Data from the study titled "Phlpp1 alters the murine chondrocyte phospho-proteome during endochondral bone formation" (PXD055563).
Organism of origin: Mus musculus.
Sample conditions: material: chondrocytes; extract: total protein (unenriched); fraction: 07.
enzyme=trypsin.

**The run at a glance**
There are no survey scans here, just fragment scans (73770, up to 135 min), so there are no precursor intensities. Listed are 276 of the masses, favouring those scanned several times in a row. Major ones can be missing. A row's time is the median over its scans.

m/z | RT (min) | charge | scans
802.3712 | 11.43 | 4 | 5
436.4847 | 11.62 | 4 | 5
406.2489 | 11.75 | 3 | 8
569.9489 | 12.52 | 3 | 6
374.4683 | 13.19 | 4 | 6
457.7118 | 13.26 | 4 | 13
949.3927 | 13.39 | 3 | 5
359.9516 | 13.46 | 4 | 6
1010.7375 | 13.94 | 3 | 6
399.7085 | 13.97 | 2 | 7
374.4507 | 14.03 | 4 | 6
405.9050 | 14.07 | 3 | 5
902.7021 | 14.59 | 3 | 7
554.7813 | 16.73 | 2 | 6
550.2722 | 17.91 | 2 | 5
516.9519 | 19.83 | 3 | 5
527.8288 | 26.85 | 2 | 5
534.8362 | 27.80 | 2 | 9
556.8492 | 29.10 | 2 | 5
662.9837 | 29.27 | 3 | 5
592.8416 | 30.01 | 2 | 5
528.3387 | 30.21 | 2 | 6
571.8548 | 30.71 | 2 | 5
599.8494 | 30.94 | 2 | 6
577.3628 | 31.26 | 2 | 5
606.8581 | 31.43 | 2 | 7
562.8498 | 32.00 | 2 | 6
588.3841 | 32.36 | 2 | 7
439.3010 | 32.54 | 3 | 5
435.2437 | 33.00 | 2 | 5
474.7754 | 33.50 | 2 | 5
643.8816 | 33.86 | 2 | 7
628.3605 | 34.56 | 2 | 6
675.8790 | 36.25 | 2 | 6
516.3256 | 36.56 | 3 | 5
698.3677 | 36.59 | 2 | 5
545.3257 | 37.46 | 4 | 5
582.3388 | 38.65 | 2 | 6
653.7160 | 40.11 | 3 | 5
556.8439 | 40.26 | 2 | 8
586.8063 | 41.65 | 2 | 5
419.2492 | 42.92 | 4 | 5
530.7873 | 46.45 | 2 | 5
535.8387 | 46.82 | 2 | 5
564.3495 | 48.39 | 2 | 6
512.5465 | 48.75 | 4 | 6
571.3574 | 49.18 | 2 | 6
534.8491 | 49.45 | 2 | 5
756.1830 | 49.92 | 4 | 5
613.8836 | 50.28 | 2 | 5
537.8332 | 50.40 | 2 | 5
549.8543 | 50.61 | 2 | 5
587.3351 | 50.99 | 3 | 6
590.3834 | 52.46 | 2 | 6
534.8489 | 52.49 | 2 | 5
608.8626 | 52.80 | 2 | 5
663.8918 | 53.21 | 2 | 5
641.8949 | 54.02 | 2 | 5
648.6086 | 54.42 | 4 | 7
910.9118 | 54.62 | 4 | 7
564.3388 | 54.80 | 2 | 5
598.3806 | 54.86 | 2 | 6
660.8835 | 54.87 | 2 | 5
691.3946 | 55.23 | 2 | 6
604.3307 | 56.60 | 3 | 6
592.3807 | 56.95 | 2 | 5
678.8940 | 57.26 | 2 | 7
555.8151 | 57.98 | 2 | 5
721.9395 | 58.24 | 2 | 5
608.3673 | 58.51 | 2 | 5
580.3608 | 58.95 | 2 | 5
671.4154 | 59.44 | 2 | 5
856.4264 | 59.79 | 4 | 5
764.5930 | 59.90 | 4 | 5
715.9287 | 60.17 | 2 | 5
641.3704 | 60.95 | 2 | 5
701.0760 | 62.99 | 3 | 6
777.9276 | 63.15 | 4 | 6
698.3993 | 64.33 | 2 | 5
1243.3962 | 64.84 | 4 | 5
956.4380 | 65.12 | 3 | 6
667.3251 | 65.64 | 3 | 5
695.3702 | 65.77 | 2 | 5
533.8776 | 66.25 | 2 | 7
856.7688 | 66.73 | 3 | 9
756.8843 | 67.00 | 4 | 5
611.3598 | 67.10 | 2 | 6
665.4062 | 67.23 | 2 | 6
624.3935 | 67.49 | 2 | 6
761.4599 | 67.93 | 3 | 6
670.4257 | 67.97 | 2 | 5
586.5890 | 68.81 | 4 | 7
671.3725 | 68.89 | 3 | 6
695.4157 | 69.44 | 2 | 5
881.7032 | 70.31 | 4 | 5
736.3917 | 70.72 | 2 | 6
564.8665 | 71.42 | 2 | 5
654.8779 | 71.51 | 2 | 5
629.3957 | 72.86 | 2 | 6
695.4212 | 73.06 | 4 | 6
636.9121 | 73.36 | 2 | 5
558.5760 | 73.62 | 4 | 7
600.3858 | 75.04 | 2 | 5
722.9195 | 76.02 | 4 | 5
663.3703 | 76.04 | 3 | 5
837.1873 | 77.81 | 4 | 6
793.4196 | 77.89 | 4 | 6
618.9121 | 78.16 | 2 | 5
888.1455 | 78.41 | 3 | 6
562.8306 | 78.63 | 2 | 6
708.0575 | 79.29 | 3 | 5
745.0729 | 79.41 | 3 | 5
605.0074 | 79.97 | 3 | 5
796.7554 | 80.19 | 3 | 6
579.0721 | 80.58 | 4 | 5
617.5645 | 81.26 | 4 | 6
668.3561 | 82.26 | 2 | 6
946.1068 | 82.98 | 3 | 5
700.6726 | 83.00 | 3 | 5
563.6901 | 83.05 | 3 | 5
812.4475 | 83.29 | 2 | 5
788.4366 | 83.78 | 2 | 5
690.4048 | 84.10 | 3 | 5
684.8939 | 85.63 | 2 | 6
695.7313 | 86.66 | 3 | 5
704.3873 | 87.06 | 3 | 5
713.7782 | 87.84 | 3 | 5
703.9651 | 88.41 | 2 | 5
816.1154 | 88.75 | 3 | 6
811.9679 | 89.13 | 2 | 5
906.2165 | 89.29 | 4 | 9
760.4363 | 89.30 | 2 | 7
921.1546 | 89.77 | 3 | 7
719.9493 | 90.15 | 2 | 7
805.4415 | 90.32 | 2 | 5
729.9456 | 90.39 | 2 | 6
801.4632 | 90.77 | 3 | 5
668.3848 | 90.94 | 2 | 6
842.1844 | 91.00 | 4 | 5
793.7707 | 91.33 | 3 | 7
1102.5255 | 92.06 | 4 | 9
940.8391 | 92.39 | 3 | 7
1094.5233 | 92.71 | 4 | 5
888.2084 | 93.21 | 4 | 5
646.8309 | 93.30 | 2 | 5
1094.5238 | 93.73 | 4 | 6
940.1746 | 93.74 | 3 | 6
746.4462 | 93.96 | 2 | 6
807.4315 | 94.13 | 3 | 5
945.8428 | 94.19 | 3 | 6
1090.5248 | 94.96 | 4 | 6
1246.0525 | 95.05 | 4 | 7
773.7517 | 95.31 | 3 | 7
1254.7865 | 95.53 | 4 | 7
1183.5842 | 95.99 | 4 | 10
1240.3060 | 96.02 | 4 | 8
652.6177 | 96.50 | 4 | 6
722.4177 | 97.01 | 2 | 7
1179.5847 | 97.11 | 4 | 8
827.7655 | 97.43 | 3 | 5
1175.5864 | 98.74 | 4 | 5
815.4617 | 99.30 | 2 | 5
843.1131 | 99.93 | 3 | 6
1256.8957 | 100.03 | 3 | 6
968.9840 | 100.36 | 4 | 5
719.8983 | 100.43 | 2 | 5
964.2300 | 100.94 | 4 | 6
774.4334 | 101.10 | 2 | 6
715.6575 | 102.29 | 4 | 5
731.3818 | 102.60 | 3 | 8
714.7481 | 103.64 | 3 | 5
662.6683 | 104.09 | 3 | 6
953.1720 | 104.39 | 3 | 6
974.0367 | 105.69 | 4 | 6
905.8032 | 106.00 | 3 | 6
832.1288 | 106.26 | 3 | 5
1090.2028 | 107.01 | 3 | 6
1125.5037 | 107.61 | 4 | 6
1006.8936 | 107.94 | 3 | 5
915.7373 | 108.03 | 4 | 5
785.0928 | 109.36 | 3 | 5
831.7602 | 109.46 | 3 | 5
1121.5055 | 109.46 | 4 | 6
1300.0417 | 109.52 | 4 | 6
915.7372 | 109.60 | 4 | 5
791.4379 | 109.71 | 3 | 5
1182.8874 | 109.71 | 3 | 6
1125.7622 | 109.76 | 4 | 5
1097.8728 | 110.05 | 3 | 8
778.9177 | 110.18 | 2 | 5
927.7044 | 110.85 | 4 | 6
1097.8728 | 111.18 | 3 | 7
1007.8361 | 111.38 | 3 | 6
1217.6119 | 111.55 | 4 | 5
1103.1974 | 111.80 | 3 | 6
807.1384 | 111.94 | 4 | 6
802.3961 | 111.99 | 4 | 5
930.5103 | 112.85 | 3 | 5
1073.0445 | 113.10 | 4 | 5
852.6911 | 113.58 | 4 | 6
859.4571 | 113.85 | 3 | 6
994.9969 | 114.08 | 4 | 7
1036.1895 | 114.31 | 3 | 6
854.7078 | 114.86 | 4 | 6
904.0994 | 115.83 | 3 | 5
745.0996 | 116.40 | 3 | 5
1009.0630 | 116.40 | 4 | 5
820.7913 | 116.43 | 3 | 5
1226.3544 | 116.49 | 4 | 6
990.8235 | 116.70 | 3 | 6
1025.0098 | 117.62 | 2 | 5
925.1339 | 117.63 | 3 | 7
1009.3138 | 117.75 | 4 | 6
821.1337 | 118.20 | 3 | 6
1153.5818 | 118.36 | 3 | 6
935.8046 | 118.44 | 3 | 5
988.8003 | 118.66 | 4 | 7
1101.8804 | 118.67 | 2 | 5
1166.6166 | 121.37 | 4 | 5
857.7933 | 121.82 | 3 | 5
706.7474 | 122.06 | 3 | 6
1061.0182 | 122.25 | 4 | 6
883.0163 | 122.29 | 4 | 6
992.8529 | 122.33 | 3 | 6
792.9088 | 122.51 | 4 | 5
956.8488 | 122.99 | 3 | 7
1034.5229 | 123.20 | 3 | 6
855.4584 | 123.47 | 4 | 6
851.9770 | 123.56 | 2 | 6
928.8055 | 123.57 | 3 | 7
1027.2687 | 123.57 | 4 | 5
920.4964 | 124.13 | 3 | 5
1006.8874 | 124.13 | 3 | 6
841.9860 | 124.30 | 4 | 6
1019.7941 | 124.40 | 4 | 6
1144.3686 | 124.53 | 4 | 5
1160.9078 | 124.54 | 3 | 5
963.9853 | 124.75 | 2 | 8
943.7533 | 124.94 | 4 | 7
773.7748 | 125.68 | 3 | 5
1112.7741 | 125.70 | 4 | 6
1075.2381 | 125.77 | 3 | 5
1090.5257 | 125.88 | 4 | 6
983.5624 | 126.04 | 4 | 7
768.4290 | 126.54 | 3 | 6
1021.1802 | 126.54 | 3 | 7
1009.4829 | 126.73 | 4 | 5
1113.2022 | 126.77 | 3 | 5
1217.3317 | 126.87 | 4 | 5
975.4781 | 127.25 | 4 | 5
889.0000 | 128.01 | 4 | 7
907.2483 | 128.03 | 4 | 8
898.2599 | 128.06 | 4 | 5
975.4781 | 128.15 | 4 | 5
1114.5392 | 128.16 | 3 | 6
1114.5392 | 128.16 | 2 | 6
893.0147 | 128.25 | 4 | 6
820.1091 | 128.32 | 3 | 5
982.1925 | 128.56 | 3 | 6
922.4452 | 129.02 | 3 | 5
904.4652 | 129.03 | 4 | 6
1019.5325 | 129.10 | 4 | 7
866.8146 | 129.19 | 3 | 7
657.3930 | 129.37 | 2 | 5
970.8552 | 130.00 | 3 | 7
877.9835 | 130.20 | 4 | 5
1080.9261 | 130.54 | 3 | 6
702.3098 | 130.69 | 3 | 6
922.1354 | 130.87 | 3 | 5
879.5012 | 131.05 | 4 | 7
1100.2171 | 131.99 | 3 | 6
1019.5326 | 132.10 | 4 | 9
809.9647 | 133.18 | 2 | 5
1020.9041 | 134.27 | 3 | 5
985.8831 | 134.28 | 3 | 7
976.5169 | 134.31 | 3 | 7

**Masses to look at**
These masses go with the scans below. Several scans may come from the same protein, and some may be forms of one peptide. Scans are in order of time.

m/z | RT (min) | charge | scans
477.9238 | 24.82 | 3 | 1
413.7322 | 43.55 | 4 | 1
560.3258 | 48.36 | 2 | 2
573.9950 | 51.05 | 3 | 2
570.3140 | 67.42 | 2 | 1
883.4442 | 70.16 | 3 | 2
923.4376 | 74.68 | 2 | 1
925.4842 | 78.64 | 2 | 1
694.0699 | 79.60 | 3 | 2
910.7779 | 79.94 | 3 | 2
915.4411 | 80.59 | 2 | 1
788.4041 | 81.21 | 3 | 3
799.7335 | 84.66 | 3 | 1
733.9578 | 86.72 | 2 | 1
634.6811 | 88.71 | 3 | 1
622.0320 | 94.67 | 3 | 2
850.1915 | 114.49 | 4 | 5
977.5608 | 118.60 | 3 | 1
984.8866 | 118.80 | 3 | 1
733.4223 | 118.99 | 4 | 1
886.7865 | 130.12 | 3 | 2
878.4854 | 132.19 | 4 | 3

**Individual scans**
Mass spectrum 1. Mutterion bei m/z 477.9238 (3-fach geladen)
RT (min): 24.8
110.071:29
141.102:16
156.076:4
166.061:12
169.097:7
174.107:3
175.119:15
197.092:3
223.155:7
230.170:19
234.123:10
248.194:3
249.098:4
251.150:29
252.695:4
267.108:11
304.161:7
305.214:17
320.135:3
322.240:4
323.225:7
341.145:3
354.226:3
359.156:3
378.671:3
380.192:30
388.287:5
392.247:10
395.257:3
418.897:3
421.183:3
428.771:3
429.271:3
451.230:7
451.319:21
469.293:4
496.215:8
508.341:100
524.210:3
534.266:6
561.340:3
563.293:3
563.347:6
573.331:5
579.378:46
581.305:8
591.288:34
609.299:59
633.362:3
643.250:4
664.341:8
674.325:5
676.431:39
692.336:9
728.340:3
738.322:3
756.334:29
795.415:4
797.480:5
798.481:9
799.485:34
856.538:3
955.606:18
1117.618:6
Putative peptide: IHEATGM(ox)PAGK(tmtpro)
Confidence: almost certain
Annotation:
H immonium	110.071
internal PA-CO	141.102
internal PA	169.097
a2	223.155
internal HE-H2O	249.098
b2	251.150
internal HE	267.108
cleaved tag	305.214
internal EATG	359.156
b7²⁺	378.671
b3	380.192
b4	451.230
y1	451.319
y2	508.341
b5-H2O	534.266
y3	579.378
a6	581.305
b6-H2O	591.288
b6	609.299
y4	676.431
b7-CH4SO	692.336
a7	728.340
b7-H2O	738.322
b7	756.334
y9-CH4SO	1117.618

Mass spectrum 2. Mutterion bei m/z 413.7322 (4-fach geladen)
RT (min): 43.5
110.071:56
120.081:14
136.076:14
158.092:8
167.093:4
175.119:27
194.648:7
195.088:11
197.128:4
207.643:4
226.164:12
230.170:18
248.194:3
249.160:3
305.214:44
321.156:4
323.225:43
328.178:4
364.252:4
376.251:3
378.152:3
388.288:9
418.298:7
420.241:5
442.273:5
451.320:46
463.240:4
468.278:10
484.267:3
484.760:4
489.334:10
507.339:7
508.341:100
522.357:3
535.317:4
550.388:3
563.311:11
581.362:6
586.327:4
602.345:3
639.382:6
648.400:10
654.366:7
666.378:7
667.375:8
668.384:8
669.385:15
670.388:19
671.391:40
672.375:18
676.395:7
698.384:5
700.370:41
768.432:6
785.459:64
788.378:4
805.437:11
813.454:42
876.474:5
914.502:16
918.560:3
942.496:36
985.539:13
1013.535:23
Putative peptide: (tmtpro)-HGSNLEAMGK(tmtpro)
Confidence: almost certain
Annotation:
H immonium	110.071
y1²⁺	226.164
cleaved tag	305.214
b1	442.273
y1	451.320
b6-NH3²⁺	463.240
y2	508.341
b3	586.327
y3	639.382
a4	672.375
b4	700.370
a5	785.459
b5	813.454
a6	914.502
b6	942.496
a7	985.539
b7	1013.535

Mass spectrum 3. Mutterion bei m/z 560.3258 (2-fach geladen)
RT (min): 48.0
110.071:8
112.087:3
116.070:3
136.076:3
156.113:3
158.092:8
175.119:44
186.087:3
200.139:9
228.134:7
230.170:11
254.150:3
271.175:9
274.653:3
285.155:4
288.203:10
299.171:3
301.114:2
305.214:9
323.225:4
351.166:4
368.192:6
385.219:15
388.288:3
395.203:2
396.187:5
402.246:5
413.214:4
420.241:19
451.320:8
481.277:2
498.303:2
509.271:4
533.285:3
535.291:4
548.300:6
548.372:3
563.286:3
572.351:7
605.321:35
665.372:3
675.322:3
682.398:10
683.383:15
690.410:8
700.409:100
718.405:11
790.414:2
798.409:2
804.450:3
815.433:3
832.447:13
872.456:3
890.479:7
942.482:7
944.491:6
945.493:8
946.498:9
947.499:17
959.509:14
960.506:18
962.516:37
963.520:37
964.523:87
Putative peptide: (tmtpro)-DQGINIR
Confidence: almost certain
Annotation:
R-NH3 immonium	112.087
y1-NH3	158.092
y1	175.119
internal QG	186.087
internal IN-CO	200.139
internal IN	228.134
y2-NH3	271.175
internal GIN	285.155
y2	288.203
internal QGI	299.171
cleaved tag	305.214
y3-NH3	385.219
y3	402.246
internal QGIN	413.214
b1	420.241
y4-NH3	498.303
b2	548.300
y5	572.351
b3	605.321
y6-NH3	683.383
a4	690.410
y6	700.409
b4	718.405
a5	804.450
b5	832.447

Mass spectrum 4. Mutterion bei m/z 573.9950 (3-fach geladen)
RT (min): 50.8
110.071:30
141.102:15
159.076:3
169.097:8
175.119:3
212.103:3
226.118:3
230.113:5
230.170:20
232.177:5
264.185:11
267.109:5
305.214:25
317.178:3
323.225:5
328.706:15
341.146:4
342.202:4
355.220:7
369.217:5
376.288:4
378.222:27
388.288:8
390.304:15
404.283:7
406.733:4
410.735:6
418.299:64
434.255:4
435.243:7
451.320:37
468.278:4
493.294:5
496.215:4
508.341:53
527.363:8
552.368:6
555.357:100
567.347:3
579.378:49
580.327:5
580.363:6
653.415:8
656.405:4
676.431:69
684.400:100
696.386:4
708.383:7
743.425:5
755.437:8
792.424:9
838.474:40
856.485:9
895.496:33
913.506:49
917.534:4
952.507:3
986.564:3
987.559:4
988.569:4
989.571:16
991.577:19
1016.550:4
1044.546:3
Relative to scan 1, the neutral mass is about 288.21 Da heavier. The peaks in common include scan 1's y1, y2, y3 and y4. Moved by the same mass: scan 1's b7 to 1044.546.
Putative peptide: (tmtpro)-IHEATGMPAGK(tmtpro)
Confidence: almost certain
Annotation:
H immonium	110.071
internal PA-CO	141.102
internal TG	159.076
internal PA	169.097
internal ATG-H2O	212.103
internal PAG	226.118
internal ATG	230.113
internal HE	267.109
cleaved tag	305.214
b4-H2O²⁺	369.217
b4²⁺	378.222
a1	390.304
b1	418.299
y1	451.320
y2	508.341
a2	527.363
b2	555.357
y3	579.378
a3	656.405
y4	676.431
b3	684.400
b4	755.437
b5-H2O	838.474
b5	856.485
b6-H2O	895.496
b6	913.506
a7	1016.550
b7	1044.546

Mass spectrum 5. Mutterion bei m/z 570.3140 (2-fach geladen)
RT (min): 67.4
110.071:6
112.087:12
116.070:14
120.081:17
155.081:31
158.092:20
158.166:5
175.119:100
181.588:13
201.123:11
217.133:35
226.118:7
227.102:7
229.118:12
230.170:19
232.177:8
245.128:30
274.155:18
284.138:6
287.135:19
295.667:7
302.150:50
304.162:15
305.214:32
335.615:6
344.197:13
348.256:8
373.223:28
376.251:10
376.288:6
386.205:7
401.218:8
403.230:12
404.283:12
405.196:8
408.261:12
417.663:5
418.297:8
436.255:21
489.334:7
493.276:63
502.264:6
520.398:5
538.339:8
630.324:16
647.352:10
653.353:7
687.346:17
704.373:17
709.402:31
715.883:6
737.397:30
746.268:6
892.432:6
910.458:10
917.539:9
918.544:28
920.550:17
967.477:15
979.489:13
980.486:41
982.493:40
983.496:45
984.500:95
Putative peptide: (tmtpro)-MGPFVER
Confidence: highly likely
Annotation:
R-NH3 immonium	112.087
F immonium	120.081
y1-NH3	158.092
y1	175.119
y2-NH3	287.135
internal GPF	302.150
y2	304.162
cleaved tag	305.214
internal PFV	344.197
y3-NH3	386.205
internal GPFV	401.218
y3	403.230
a1	408.261
b1	436.255
b2	493.276
y5-NH3	630.324
y5	647.352
y6-NH3	687.346
y6	704.373
a4	709.402
b4	737.397

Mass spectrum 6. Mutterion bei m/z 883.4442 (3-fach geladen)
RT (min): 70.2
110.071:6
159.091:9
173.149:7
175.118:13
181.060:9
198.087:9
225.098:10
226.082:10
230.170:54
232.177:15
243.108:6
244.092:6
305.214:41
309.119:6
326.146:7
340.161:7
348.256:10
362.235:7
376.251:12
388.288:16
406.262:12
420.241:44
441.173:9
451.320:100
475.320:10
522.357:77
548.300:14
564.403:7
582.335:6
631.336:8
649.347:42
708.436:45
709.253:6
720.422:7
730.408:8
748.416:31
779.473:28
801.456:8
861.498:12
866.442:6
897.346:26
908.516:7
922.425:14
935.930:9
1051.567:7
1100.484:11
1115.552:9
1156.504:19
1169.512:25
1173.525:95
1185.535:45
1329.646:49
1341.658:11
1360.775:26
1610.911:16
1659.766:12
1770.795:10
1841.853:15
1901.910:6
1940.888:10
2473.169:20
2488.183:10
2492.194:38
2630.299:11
Putative peptide: (tmtpro)-DQTVIQNTDGNNNEAWAK(tmtpro), carrying a sodium ion in place of a proton (+21.982 Da) at an undetermined site
Confidence: highly likely
Annotation:
W immonium	159.091
cleaved tag	305.214
b1	420.241
y1	451.320
y2	522.357
b2	548.300
b3-H2O	631.336
b3	649.347
y3	708.436
a4	720.422
b4-H2O	730.408
b4	748.416
y4	779.473
b5	861.498
y5	908.516
b9	1341.658
y12	1659.766
y13-NH3	1770.795
b15	1940.888

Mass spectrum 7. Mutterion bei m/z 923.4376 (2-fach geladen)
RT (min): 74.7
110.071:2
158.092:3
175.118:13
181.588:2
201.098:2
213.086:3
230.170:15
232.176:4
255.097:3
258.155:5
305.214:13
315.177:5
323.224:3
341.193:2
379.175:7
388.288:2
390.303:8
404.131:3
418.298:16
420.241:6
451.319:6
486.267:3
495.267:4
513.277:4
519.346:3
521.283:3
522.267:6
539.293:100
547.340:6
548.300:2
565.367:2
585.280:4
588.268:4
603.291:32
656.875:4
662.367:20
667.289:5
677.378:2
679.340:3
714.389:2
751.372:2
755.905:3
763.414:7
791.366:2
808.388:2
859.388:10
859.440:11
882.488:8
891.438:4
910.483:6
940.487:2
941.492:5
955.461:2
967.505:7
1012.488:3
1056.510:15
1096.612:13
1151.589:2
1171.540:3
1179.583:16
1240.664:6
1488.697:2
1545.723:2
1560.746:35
Putative peptide: (tmtpro)-LEDTFGPDPTM(ox)M(ox)R
Confidence: almost certain
Annotation:
y1-NH3	158.092
y1	175.118
y2-CH4SO	258.155
cleaved tag	305.214
a1	390.303
b1	418.298
a2	519.346
b2	547.340
y5-CH4SO	603.291
b3	662.367
y5	667.289
b4	763.414
a5	882.488
parent-CH4SO²⁺	891.438
b5	910.483
b6	967.505
a8	1151.589
b8	1179.583

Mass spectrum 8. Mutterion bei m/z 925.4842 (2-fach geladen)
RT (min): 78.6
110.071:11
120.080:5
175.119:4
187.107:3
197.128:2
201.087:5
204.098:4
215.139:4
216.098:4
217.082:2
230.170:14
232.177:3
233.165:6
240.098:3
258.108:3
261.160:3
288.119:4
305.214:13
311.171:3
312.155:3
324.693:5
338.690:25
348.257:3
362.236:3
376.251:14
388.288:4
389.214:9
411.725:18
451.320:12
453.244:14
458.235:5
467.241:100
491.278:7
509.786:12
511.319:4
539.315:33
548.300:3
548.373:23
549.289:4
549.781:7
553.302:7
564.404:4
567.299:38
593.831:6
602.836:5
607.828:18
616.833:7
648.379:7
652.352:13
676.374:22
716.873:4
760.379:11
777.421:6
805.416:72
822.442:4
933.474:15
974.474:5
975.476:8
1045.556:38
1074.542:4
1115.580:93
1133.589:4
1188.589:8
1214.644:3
Putative peptide: (tmtpro)-AYHEQLSVAEITNA
Confidence: almost certain
Annotation:
H immonium	110.071
internal SV	187.107
internal IT-H2O	197.128
internal AE	201.087
y2	204.098
internal IT	215.139
internal TN	216.098
internal EQ-H2O	240.098
internal EQ	258.108
y3-NH3	288.119
cleaved tag	305.214
a1	348.257
b1	376.251
a2	511.319
b2	539.315
b7²⁺	567.299
b8-H2O²⁺	607.828
b8²⁺	616.833
a3	648.379
b9²⁺	652.352
b3	676.374
b10²⁺	716.873
a4	777.421
b4	805.416
b5	933.474
y10	1045.556
b7-H2O	1115.580
b7	1133.589
b8-H2O	1214.644

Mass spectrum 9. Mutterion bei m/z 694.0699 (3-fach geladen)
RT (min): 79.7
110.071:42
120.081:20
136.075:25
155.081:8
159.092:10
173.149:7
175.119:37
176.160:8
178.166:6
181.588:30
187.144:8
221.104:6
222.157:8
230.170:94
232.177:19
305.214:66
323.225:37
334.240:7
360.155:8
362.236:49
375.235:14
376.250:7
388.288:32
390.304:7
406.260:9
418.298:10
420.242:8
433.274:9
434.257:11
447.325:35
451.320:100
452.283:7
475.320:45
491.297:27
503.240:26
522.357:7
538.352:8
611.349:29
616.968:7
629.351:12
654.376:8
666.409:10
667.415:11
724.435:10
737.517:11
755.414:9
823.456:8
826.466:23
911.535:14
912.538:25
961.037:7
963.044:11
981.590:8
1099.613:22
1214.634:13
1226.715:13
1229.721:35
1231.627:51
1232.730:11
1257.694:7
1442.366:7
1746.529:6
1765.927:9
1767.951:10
Putative peptide: (tmtpro)-K(tmtpro)EN(deam)FEVLC(cam)K(tmtpro)
Confidence: almost certain
Annotation:
F immonium	120.081
cleaved tag	305.214
y1	451.320
b3²⁺	491.297
y2	611.349
b5²⁺	629.351
y3	724.435
b1	737.517
b3	981.590
y6	1099.613
y7	1214.634
b5	1257.694

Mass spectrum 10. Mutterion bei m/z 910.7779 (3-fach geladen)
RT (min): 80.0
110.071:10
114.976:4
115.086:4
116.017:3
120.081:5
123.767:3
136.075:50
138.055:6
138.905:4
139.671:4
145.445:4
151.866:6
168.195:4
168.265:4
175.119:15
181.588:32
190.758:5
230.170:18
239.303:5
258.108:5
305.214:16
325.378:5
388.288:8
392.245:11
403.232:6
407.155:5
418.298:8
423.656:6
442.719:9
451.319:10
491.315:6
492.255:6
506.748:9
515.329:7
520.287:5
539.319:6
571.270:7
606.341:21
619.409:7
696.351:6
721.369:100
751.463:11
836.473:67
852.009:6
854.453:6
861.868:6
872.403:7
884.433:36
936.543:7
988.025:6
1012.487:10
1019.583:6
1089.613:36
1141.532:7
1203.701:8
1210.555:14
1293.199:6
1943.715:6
Putative peptide: (tmtpro)-SVDDYQEC(cam)YLAM(ox)VPSHAVVAR
Confidence: almost certain
Annotation:
H immonium	110.071
Y immonium	136.075
y1	175.119
internal QE	258.108
cleaved tag	305.214
b1	392.245
internal DYQ	407.155
b2	491.315
internal PSHAV	492.255
y5	515.329
b3	606.341
b4	721.369
y8	836.473
b5	884.433
b6	1012.487
y11-CH4SO	1089.613
b7	1141.532

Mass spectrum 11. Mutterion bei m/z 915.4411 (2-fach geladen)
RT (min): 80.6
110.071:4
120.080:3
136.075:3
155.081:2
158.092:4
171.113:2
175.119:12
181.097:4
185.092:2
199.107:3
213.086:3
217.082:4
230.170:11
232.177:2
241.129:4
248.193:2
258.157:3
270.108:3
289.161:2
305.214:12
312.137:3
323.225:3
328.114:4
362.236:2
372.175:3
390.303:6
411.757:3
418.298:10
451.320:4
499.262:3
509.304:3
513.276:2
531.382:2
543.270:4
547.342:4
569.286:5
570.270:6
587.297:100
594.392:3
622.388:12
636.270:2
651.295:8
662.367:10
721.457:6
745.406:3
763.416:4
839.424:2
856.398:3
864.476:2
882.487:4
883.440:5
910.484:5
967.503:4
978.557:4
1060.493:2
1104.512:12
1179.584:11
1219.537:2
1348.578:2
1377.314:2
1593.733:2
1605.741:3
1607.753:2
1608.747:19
Against scan 7, the neutral mass is about 15.99 Da lighter. Shared peaks include scan 7's b1, b2, b3, b4, b5, b6, b8 and y1. Moved by the same mass: scan 7's y5 to 651.295.
Putative peptide: (tmtpro)-LEDTFGPDPTM(ox)MR
Confidence: about even
Alternative assignments: (tmtpro)-LEDTFGPDPTMM(ox)R (about even)
Annotation (top candidate):
F immonium	120.080
y1-NH3	158.092
y1	175.119
internal GPD	270.108
cleaved tag	305.214
a1	390.303
b1	418.298
b2	547.342
y5-CH4SO	587.297
y5	651.295
b3	662.367
b4-H2O	745.406
b4	763.416
y8-CH4SO	856.398
a5	882.487
parent-CH4SO²⁺	883.440
b5	910.484
b6	967.503
y10-CH4SO	1104.512
b8	1179.584
y11-CH4SO	1219.537
y12-CH4SO	1348.578

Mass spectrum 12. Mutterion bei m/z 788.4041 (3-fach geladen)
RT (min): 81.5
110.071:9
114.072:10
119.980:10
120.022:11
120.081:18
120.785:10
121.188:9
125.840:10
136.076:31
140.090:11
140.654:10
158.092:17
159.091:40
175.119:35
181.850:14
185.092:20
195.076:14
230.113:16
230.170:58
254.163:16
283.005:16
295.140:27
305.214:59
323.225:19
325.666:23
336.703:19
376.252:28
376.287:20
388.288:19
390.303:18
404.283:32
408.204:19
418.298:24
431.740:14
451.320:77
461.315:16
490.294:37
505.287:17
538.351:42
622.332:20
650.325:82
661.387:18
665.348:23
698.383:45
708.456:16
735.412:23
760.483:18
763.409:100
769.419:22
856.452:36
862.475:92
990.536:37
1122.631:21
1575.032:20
Putative peptide: (tmtpro)-ANC(cam)LVQTTEWSAC(cam)SK(tmtpro)
Confidence: almost certain
Annotation:
W immonium	159.091
internal QT	230.113
cleaved tag	305.214
b1	376.252
y1	451.320
b2	490.294
y2	538.351
a3	622.332
b3	650.325
y3	698.383
a4	735.412
b4	763.409
y4	769.419
y5	856.452
b5	862.475
b6	990.536

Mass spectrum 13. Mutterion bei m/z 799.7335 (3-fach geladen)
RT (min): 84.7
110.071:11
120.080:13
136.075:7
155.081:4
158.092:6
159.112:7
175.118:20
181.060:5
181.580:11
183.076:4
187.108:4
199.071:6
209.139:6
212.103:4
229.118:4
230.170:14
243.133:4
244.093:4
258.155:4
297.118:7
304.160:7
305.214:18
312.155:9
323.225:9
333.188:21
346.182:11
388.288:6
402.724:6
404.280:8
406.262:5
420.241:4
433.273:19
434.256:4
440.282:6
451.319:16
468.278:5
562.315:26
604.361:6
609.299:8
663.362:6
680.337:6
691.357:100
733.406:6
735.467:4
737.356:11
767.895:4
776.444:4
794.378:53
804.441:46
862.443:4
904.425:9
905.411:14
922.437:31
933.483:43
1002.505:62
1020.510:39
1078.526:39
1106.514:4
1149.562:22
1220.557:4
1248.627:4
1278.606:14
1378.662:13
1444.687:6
Putative peptide: (tmtpro)-QEELESVEAGVQGGAFEGTR
Confidence: almost certain
Annotation:
F immonium	120.080
y1-NH3	158.092
internal SV-CO	159.112
y1	175.118
internal SV	187.108
internal VE	229.118
internal EL	243.133
y2-H2O	258.155
cleaved tag	305.214
y3	333.188
b1	433.273
b2	562.315
y5	609.299
a3	663.362
y6	680.337
b3	691.357
y7	737.356
a4	776.444
y8	794.378
b4	804.441
y9-H2O	904.425
y9-NH3	905.411
y9	922.437
b5	933.483
b6-H2O	1002.505
b6	1020.510
y11	1078.526
y12	1149.562
b8	1248.627
y13	1278.606

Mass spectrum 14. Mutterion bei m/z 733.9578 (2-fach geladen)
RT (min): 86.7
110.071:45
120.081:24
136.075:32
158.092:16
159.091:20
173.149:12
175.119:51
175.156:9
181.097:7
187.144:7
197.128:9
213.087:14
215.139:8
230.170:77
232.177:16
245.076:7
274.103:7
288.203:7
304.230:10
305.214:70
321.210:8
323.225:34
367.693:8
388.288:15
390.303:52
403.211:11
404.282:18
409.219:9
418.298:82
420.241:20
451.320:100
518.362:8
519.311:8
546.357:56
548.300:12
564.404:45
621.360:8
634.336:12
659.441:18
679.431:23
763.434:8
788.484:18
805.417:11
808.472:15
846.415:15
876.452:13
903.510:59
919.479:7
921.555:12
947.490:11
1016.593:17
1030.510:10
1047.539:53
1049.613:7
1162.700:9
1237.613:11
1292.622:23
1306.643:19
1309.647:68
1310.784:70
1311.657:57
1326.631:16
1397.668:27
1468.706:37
Putative peptide: (tmtpro)-IQLEDIK(tmtpro)
Confidence: highly likely
Alternative assignments: (tmtpro)-LQIEDLK(tmtpro) (less likely)
Annotation (top candidate):
cleaved tag	305.214
a1	390.303
b1	418.298
y1	451.320
a2	518.362
b2	546.357
y2	564.404
b3	659.441
y3	679.431
b4	788.484
y4	808.472
b5	903.510
y5	921.555
b6	1016.593
y6	1049.613
Likely co-fragmented peptide: (tmtpro)-DQWAAAMTLR (2+), giving y1 175.119, y2 288.203, b2 548.300, b4 805.417, b5 876.452, y8 919.479, b6 947.490, y9 1047.539

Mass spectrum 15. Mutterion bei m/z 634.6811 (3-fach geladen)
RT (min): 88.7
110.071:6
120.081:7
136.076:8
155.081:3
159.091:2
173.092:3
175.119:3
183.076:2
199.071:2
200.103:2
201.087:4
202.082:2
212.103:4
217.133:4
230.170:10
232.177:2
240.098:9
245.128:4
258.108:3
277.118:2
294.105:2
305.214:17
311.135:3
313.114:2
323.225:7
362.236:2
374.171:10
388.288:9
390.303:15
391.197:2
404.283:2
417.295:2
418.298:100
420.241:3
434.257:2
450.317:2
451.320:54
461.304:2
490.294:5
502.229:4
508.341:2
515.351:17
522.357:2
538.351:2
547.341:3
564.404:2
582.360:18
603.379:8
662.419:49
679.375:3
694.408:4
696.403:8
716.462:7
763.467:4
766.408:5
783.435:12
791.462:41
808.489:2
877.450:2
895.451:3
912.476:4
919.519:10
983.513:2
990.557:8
Putative peptide: (tmtpro)-LPFEQAESNMK(tmtpro)
Confidence: almost certain
Annotation:
F immonium	120.081
internal AE-CO	173.092
internal AE-H2O	183.076
internal QA	200.103
internal AE	201.087
internal SN	202.082
internal PF-CO	217.133
internal EQ-H2O	240.098
internal PF	245.128
internal EQ	258.108
internal FE	277.118
cleaved tag	305.214
internal PFE	374.171
a1	390.303
b1	418.298
y1	451.320
internal PFEQ	502.229
b2	515.351
y2	582.360
b3	662.419
y3-NH3	679.375
y3	696.403
a4	763.467
y4-NH3	766.408
y4	783.435
b4	791.462
y5-NH3	895.451
y5	912.476
b5	919.519
y6	983.513
b6	990.557

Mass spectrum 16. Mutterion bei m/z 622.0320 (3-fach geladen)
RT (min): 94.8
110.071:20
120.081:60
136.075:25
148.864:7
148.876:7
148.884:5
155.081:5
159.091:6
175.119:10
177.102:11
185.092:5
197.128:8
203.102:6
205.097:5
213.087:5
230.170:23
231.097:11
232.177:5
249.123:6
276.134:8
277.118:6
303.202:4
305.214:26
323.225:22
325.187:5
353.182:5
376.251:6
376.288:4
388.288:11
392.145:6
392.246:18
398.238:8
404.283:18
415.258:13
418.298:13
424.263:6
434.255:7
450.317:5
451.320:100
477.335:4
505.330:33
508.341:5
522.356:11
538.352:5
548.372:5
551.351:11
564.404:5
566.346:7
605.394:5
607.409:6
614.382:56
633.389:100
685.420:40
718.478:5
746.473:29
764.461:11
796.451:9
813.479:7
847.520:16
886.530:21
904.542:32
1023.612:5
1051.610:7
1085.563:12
Putative peptide: (tmtpro)-SLQLTGFQAYK(tmtpro)
Confidence: almost certain
Annotation:
F immonium	120.081
Y immonium	136.075
internal GF-CO	177.102
internal GF	205.097
internal FQ	276.134
cleaved tag	305.214
b1	392.246
y1	451.320
a2	477.335
b2	505.330
a3	605.394
y2	614.382
b3	633.389
y3	685.420
a4	718.478
b4	746.473
y4-NH3	796.451
y4	813.479
b5	847.520
b6-H2O	886.530
b6	904.542
a7	1023.612
b7	1051.610

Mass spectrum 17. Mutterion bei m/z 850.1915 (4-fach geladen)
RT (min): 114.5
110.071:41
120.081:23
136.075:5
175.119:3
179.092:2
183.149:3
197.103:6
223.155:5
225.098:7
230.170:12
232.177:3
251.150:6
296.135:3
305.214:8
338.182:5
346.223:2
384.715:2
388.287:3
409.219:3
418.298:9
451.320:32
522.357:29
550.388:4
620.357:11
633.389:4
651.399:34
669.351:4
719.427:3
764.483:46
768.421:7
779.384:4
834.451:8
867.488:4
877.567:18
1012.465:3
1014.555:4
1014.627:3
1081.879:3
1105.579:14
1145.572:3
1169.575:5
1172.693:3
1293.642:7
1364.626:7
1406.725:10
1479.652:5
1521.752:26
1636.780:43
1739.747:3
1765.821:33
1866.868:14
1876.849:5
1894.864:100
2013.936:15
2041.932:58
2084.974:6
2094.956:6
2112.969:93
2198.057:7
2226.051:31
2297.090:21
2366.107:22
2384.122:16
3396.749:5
Putative peptide: (tmtpro)-LSDVDRDGMLDDEEFALASHLIEAK(tmtpro)
Confidence: almost certain
Annotation:
H immonium	110.071
F immonium	120.081
internal SH-CO	197.103
internal HL-CO	223.155
internal SH	225.098
internal HL	251.150
internal ASH	296.135
cleaved tag	305.214
internal SHL	338.182
internal LASH	409.219
b1	418.298
y1	451.320
y2	522.357
b3	620.357
y3-H2O	633.389
y3	651.399
b4	719.427
y4	764.483
b5	834.451
y5	877.567
b15-H2O²⁺	1012.465
y6	1014.627
b7	1105.579
b8-NH3	1145.572
y8	1172.693
b9	1293.642
b10	1406.725
b11	1521.752
b12	1636.780
b13	1765.821
a14	1866.868
b14-H2O	1876.849
b14	1894.864
a15	2013.936
b15	2041.932
a16	2084.974
b16-H2O	2094.956
b16	2112.969
a17	2198.057
b17	2226.051
b18	2297.090
b19-H2O	2366.107
b19	2384.122

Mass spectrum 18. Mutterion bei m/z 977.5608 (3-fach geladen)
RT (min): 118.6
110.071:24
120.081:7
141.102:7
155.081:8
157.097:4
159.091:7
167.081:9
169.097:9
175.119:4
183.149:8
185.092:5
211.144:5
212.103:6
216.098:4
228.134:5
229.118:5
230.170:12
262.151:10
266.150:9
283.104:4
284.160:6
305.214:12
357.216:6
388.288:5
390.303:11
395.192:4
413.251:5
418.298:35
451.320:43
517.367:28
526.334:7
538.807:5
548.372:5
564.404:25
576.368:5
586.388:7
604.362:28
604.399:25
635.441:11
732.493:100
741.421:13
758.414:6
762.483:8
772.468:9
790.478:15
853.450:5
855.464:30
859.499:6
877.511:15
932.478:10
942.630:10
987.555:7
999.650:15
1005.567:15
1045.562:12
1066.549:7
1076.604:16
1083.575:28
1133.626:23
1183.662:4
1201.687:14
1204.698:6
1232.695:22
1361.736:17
Putative peptide: (tmtpro)-IVSWSQAGVEPSVMGVGPIPAIK(tmtpro)
Confidence: almost certain
Annotation:
internal PA-CO	141.102
internal GP	155.081
internal GV	157.097
W immonium	159.091
internal PS-H2O	167.081
internal PA	169.097
internal PI-CO	183.149
internal PS	185.092
internal PI	211.144
internal SQ	216.098
internal AGV	228.134
internal VE	229.118
internal PSV-H2O	266.150
internal PSV	284.160
cleaved tag	305.214
a1	390.303
b1	418.298
y1	451.320
b2	517.367
y2	564.404
b3-H2O	586.388
b3	604.399
y3	635.441
y4	732.493
a4	762.483
b4-H2O	772.468
b4	790.478
b5-H2O	859.499
b5	877.511
y6	942.630
b6-H2O	987.555
y7	999.650
b6	1005.567
b7	1076.604
b8	1133.626
a9	1204.698
b9	1232.695
b10	1361.736

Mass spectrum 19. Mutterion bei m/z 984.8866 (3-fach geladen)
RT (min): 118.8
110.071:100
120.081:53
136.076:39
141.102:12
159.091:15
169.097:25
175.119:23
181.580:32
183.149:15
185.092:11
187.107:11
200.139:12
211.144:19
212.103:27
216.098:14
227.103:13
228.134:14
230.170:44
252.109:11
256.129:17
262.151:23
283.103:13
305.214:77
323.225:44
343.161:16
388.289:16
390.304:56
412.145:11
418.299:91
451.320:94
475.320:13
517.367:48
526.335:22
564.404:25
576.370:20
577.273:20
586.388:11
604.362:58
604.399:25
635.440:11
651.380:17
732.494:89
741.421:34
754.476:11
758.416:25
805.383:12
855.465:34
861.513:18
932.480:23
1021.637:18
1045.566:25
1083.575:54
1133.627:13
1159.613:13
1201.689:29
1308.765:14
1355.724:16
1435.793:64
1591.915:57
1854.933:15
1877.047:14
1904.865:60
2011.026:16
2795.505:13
Putative peptide: unidentified

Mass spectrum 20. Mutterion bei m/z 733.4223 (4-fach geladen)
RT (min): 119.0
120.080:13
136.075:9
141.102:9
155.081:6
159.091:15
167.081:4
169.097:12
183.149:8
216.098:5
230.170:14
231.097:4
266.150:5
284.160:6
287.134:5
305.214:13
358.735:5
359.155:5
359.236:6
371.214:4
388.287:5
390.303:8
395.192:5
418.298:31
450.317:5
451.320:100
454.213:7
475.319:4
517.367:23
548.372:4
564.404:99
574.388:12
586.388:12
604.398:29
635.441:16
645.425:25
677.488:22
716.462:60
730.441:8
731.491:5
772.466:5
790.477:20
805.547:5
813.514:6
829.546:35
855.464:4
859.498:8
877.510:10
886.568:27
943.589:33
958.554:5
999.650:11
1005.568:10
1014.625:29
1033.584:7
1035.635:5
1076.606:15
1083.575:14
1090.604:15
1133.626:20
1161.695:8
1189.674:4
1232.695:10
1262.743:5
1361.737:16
The same neutral mass as scan 18, at another charge and at about the same time. The peaks in common include scan 18's b7, b8, b9, b10, y1, y2, y3 and y7.
Putative peptide: (tmtpro)-IVSWSQAGVEPSVMGVGPIPAIK(tmtpro)
Confidence: almost certain
Annotation:
internal PA-CO	141.102
internal GP	155.081
W immonium	159.091
internal PA	169.097
internal SQ	216.098
internal PSV-H2O	266.150
internal PSV	284.160
internal SQA	287.134
cleaved tag	305.214
a1	390.303
b1	418.298
y1	451.320
b2	517.367
y2	564.404
b3-H2O	586.388
b3	604.398
y3	635.441
b4-H2O	772.466
b4	790.477
b5-H2O	859.498
b5	877.510
y7	999.650
b6	1005.568
b7	1076.606
b8	1133.626
b9	1232.695
b10	1361.737

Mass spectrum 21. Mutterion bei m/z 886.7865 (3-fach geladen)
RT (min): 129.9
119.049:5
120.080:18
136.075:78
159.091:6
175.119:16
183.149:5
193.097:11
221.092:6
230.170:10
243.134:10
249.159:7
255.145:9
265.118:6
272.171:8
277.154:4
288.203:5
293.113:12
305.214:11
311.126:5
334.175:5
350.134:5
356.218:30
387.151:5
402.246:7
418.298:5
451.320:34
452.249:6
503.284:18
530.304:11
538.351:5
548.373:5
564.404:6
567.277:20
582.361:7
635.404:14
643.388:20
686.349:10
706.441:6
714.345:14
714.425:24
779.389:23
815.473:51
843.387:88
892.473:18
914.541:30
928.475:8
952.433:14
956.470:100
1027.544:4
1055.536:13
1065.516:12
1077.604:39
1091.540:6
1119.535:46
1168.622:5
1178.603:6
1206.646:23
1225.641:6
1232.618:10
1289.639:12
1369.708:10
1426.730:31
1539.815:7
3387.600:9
Putative peptide: (tmtpro)-M(ox)DFELYLGYEYVTALQNLR
Confidence: almost certain
Annotation:
F immonium	120.080
Y immonium	136.075
y1	175.119
internal GY-CO	193.097
internal GY	221.092
internal EL	243.134
internal LY-CO	249.159
internal YE-CO	265.118
internal LY	277.154
y2	288.203
internal YE	293.113
cleaved tag	305.214
internal YLG	334.175
internal GYE	350.134
y3	402.246
b1	452.249
y4	530.304
b2	567.277
y5	643.388
a3	686.349
b3	714.345
y6	714.425
b4-CH4SO	779.389
y7	815.473
b4	843.387
b5-CH4SO	892.473
y8	914.541
a5	928.475
b5	956.470
b6-CH4SO	1055.536
y9	1077.604
a6	1091.540
b6	1119.535
b7-CH4SO	1168.622
y10	1206.646
b8-CH4SO	1225.641
b7	1232.618
b8	1289.639
y11	1369.708
y12	1426.730
y13	1539.815

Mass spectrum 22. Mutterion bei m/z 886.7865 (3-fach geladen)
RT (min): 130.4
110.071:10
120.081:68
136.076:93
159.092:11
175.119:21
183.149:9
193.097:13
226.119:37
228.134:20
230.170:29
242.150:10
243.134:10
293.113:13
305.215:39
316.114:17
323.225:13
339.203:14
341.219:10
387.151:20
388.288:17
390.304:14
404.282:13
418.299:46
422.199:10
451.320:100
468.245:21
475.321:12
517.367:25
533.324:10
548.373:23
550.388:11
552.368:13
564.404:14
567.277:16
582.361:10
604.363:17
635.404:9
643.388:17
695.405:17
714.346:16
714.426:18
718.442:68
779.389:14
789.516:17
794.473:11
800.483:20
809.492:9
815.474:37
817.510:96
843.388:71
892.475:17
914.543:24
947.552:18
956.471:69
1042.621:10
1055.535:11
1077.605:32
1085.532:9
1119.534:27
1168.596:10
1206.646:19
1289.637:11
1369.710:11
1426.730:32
The same precursor as scan 21. Shared peaks include that scan's y5, y6, y7, y8, y9, y10, y11 and y12.
Putative peptide: (tmtpro)-M(ox)DFELYLGYEYVTALQNLR
Confidence: almost certain
Annotation:
F immonium	120.081
Y immonium	136.076
y1	175.119
cleaved tag	305.215
b2	567.277
y5	643.388
b3	714.346
y6	714.426
b4-CH4SO	779.389
y7	815.474
b4	843.388
b5-CH4SO	892.475
y8	914.543
b5	956.471
b6-CH4SO	1055.535
y9	1077.605
b6	1119.534
y10	1206.646
b8	1289.637
y11	1369.710
y12	1426.730

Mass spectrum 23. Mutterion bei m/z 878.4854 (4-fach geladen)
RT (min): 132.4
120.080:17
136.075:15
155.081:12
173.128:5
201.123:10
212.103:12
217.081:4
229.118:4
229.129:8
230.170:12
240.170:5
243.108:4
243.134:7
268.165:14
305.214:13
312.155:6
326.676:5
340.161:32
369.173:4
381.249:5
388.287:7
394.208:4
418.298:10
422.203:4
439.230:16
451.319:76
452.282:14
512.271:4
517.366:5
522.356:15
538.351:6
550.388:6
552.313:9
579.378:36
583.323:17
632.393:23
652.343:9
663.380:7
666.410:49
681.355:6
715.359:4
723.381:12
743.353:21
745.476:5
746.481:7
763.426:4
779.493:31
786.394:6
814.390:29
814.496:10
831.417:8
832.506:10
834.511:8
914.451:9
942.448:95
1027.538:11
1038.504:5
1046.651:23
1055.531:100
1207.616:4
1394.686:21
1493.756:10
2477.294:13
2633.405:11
Putative peptide: (tmtpro)-FMC(cam)AQLPNQVLESISIIDTPGILSGAK(tmtpro)
Confidence: almost certain
Annotation:
F immonium	120.080
internal PG	155.081
internal SI-CO	173.128
internal SI	201.123
internal PN	212.103
internal ES	217.081
internal ID	229.118
internal NQ	243.108
internal LE	243.134
internal PGI	268.165
cleaved tag	305.214
internal PNQ	340.161
y5-H2O²⁺	381.249
internal PNQV	439.230
y1	451.319
b1	452.282
y2	522.356
internal PNQVL	552.313
y3	579.378
b2	583.323
y4	666.410
internal PNQVLE	681.355
a3	715.359
b3	743.353
y5	779.493
a4	786.394
b4	814.390
a5	914.451
b5	942.448
a6	1027.538
b6-NH3	1038.504
y8	1046.651
b6	1055.531
b9	1394.686
b10	1493.756

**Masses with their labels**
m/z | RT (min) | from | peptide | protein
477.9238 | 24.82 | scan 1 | IHEATGM(ox)PAGK(tmtpro) | Sf3a1
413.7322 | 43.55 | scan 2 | (tmtpro)-HGSNLEAMGK(tmtpro) | Acat2
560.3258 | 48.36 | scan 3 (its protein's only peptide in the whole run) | (tmtpro)-DQGINIR | Clint1 (rests on one peptide)
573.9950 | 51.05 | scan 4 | (tmtpro)-IHEATGMPAGK(tmtpro) | Sf3a1
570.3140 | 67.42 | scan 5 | (tmtpro)-MGPFVER | Ehd2
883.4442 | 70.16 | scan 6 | (tmtpro)-DQTVIQNTDGNNNEAWAK(tmtpro), carrying a sodium ion in place of a proton (+21.982 Da) at an undetermined site | TF of Bos taurus, a contaminant
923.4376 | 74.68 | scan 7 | (tmtpro)-LEDTFGPDPTM(ox)M(ox)R | Ccn2
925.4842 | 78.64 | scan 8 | (tmtpro)-AYHEQLSVAEITNA | Tuba1a (or a close relative)
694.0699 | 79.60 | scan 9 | (tmtpro)-K(tmtpro)EN(deam)FEVLC(cam)K(tmtpro) | TF of Bos taurus, a contaminant
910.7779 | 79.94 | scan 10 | (tmtpro)-SVDDYQEC(cam)YLAM(ox)VPSHAVVAR | TF of Bos taurus, a contaminant
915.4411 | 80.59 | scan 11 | (tmtpro)-LEDTFGPDPTM(ox)MR (site uncertain) | Ccn2
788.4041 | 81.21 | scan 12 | (tmtpro)-ANC(cam)LVQTTEWSAC(cam)SK(tmtpro) | Ccn2
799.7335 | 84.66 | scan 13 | (tmtpro)-QEELESVEAGVQGGAFEGTR | Ehd2
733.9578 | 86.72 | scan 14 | (tmtpro)-IQLEDIK(tmtpro) | Vps11
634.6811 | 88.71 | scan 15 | (tmtpro)-LPFEQAESNMK(tmtpro) | Vps11
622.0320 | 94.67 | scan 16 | (tmtpro)-SLQLTGFQAYK(tmtpro) | Vps11
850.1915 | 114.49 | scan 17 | (tmtpro)-LSDVDRDGMLDDEEFALASHLIEAK(tmtpro) | Ehd2
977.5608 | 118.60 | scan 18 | (tmtpro)-IVSWSQAGVEPSVMGVGPIPAIK(tmtpro) | Acat2
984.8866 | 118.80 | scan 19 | unknown | -
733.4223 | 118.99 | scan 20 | (tmtpro)-IVSWSQAGVEPSVMGVGPIPAIK(tmtpro) | Acat2
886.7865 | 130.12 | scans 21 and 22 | (tmtpro)-M(ox)DFELYLGYEYVTALQNLR | TF of Bos taurus, a contaminant
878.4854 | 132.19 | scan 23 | (tmtpro)-FMC(cam)AQLPNQVLESISIIDTPGILSGAK(tmtpro) | Ehd2

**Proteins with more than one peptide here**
- Scans 2, 18 and 20: 2 peptides of Acetyl-CoA acetyltransferase, cytosolic (Acat2, Q8CAY6). These scans cover residues 224-233 and 280-302 of its 397 residues.
- Scans 5, 13, 17 and 23: 4 peptides of EH domain-containing protein 2 (Ehd2, Q8BH64). These scans cover residues 136-162, 399-425 and 492-516 of its 543 residues.
- Scans 6, 9, 10, 21 and 22: 4 peptides of Serotransferrin (TF, Q29443, Bos taurus), a common contaminant. These scans cover residues 257-277, 332-350, 561-578 and 582-590 of its 704 residues.
- Scans 7, 11 and 12: 2 peptides of CCN family member 2 (Ccn2, P29268). These scans cover residues 183-210 of its 348 residues.
- Scans 14, 15 and 16: 3 peptides of Vacuolar protein sorting-associated protein 11 homolog (Vps11, Q91W86). These scans cover residues 74-84, 518-524 and 536-546 of its 941 residues.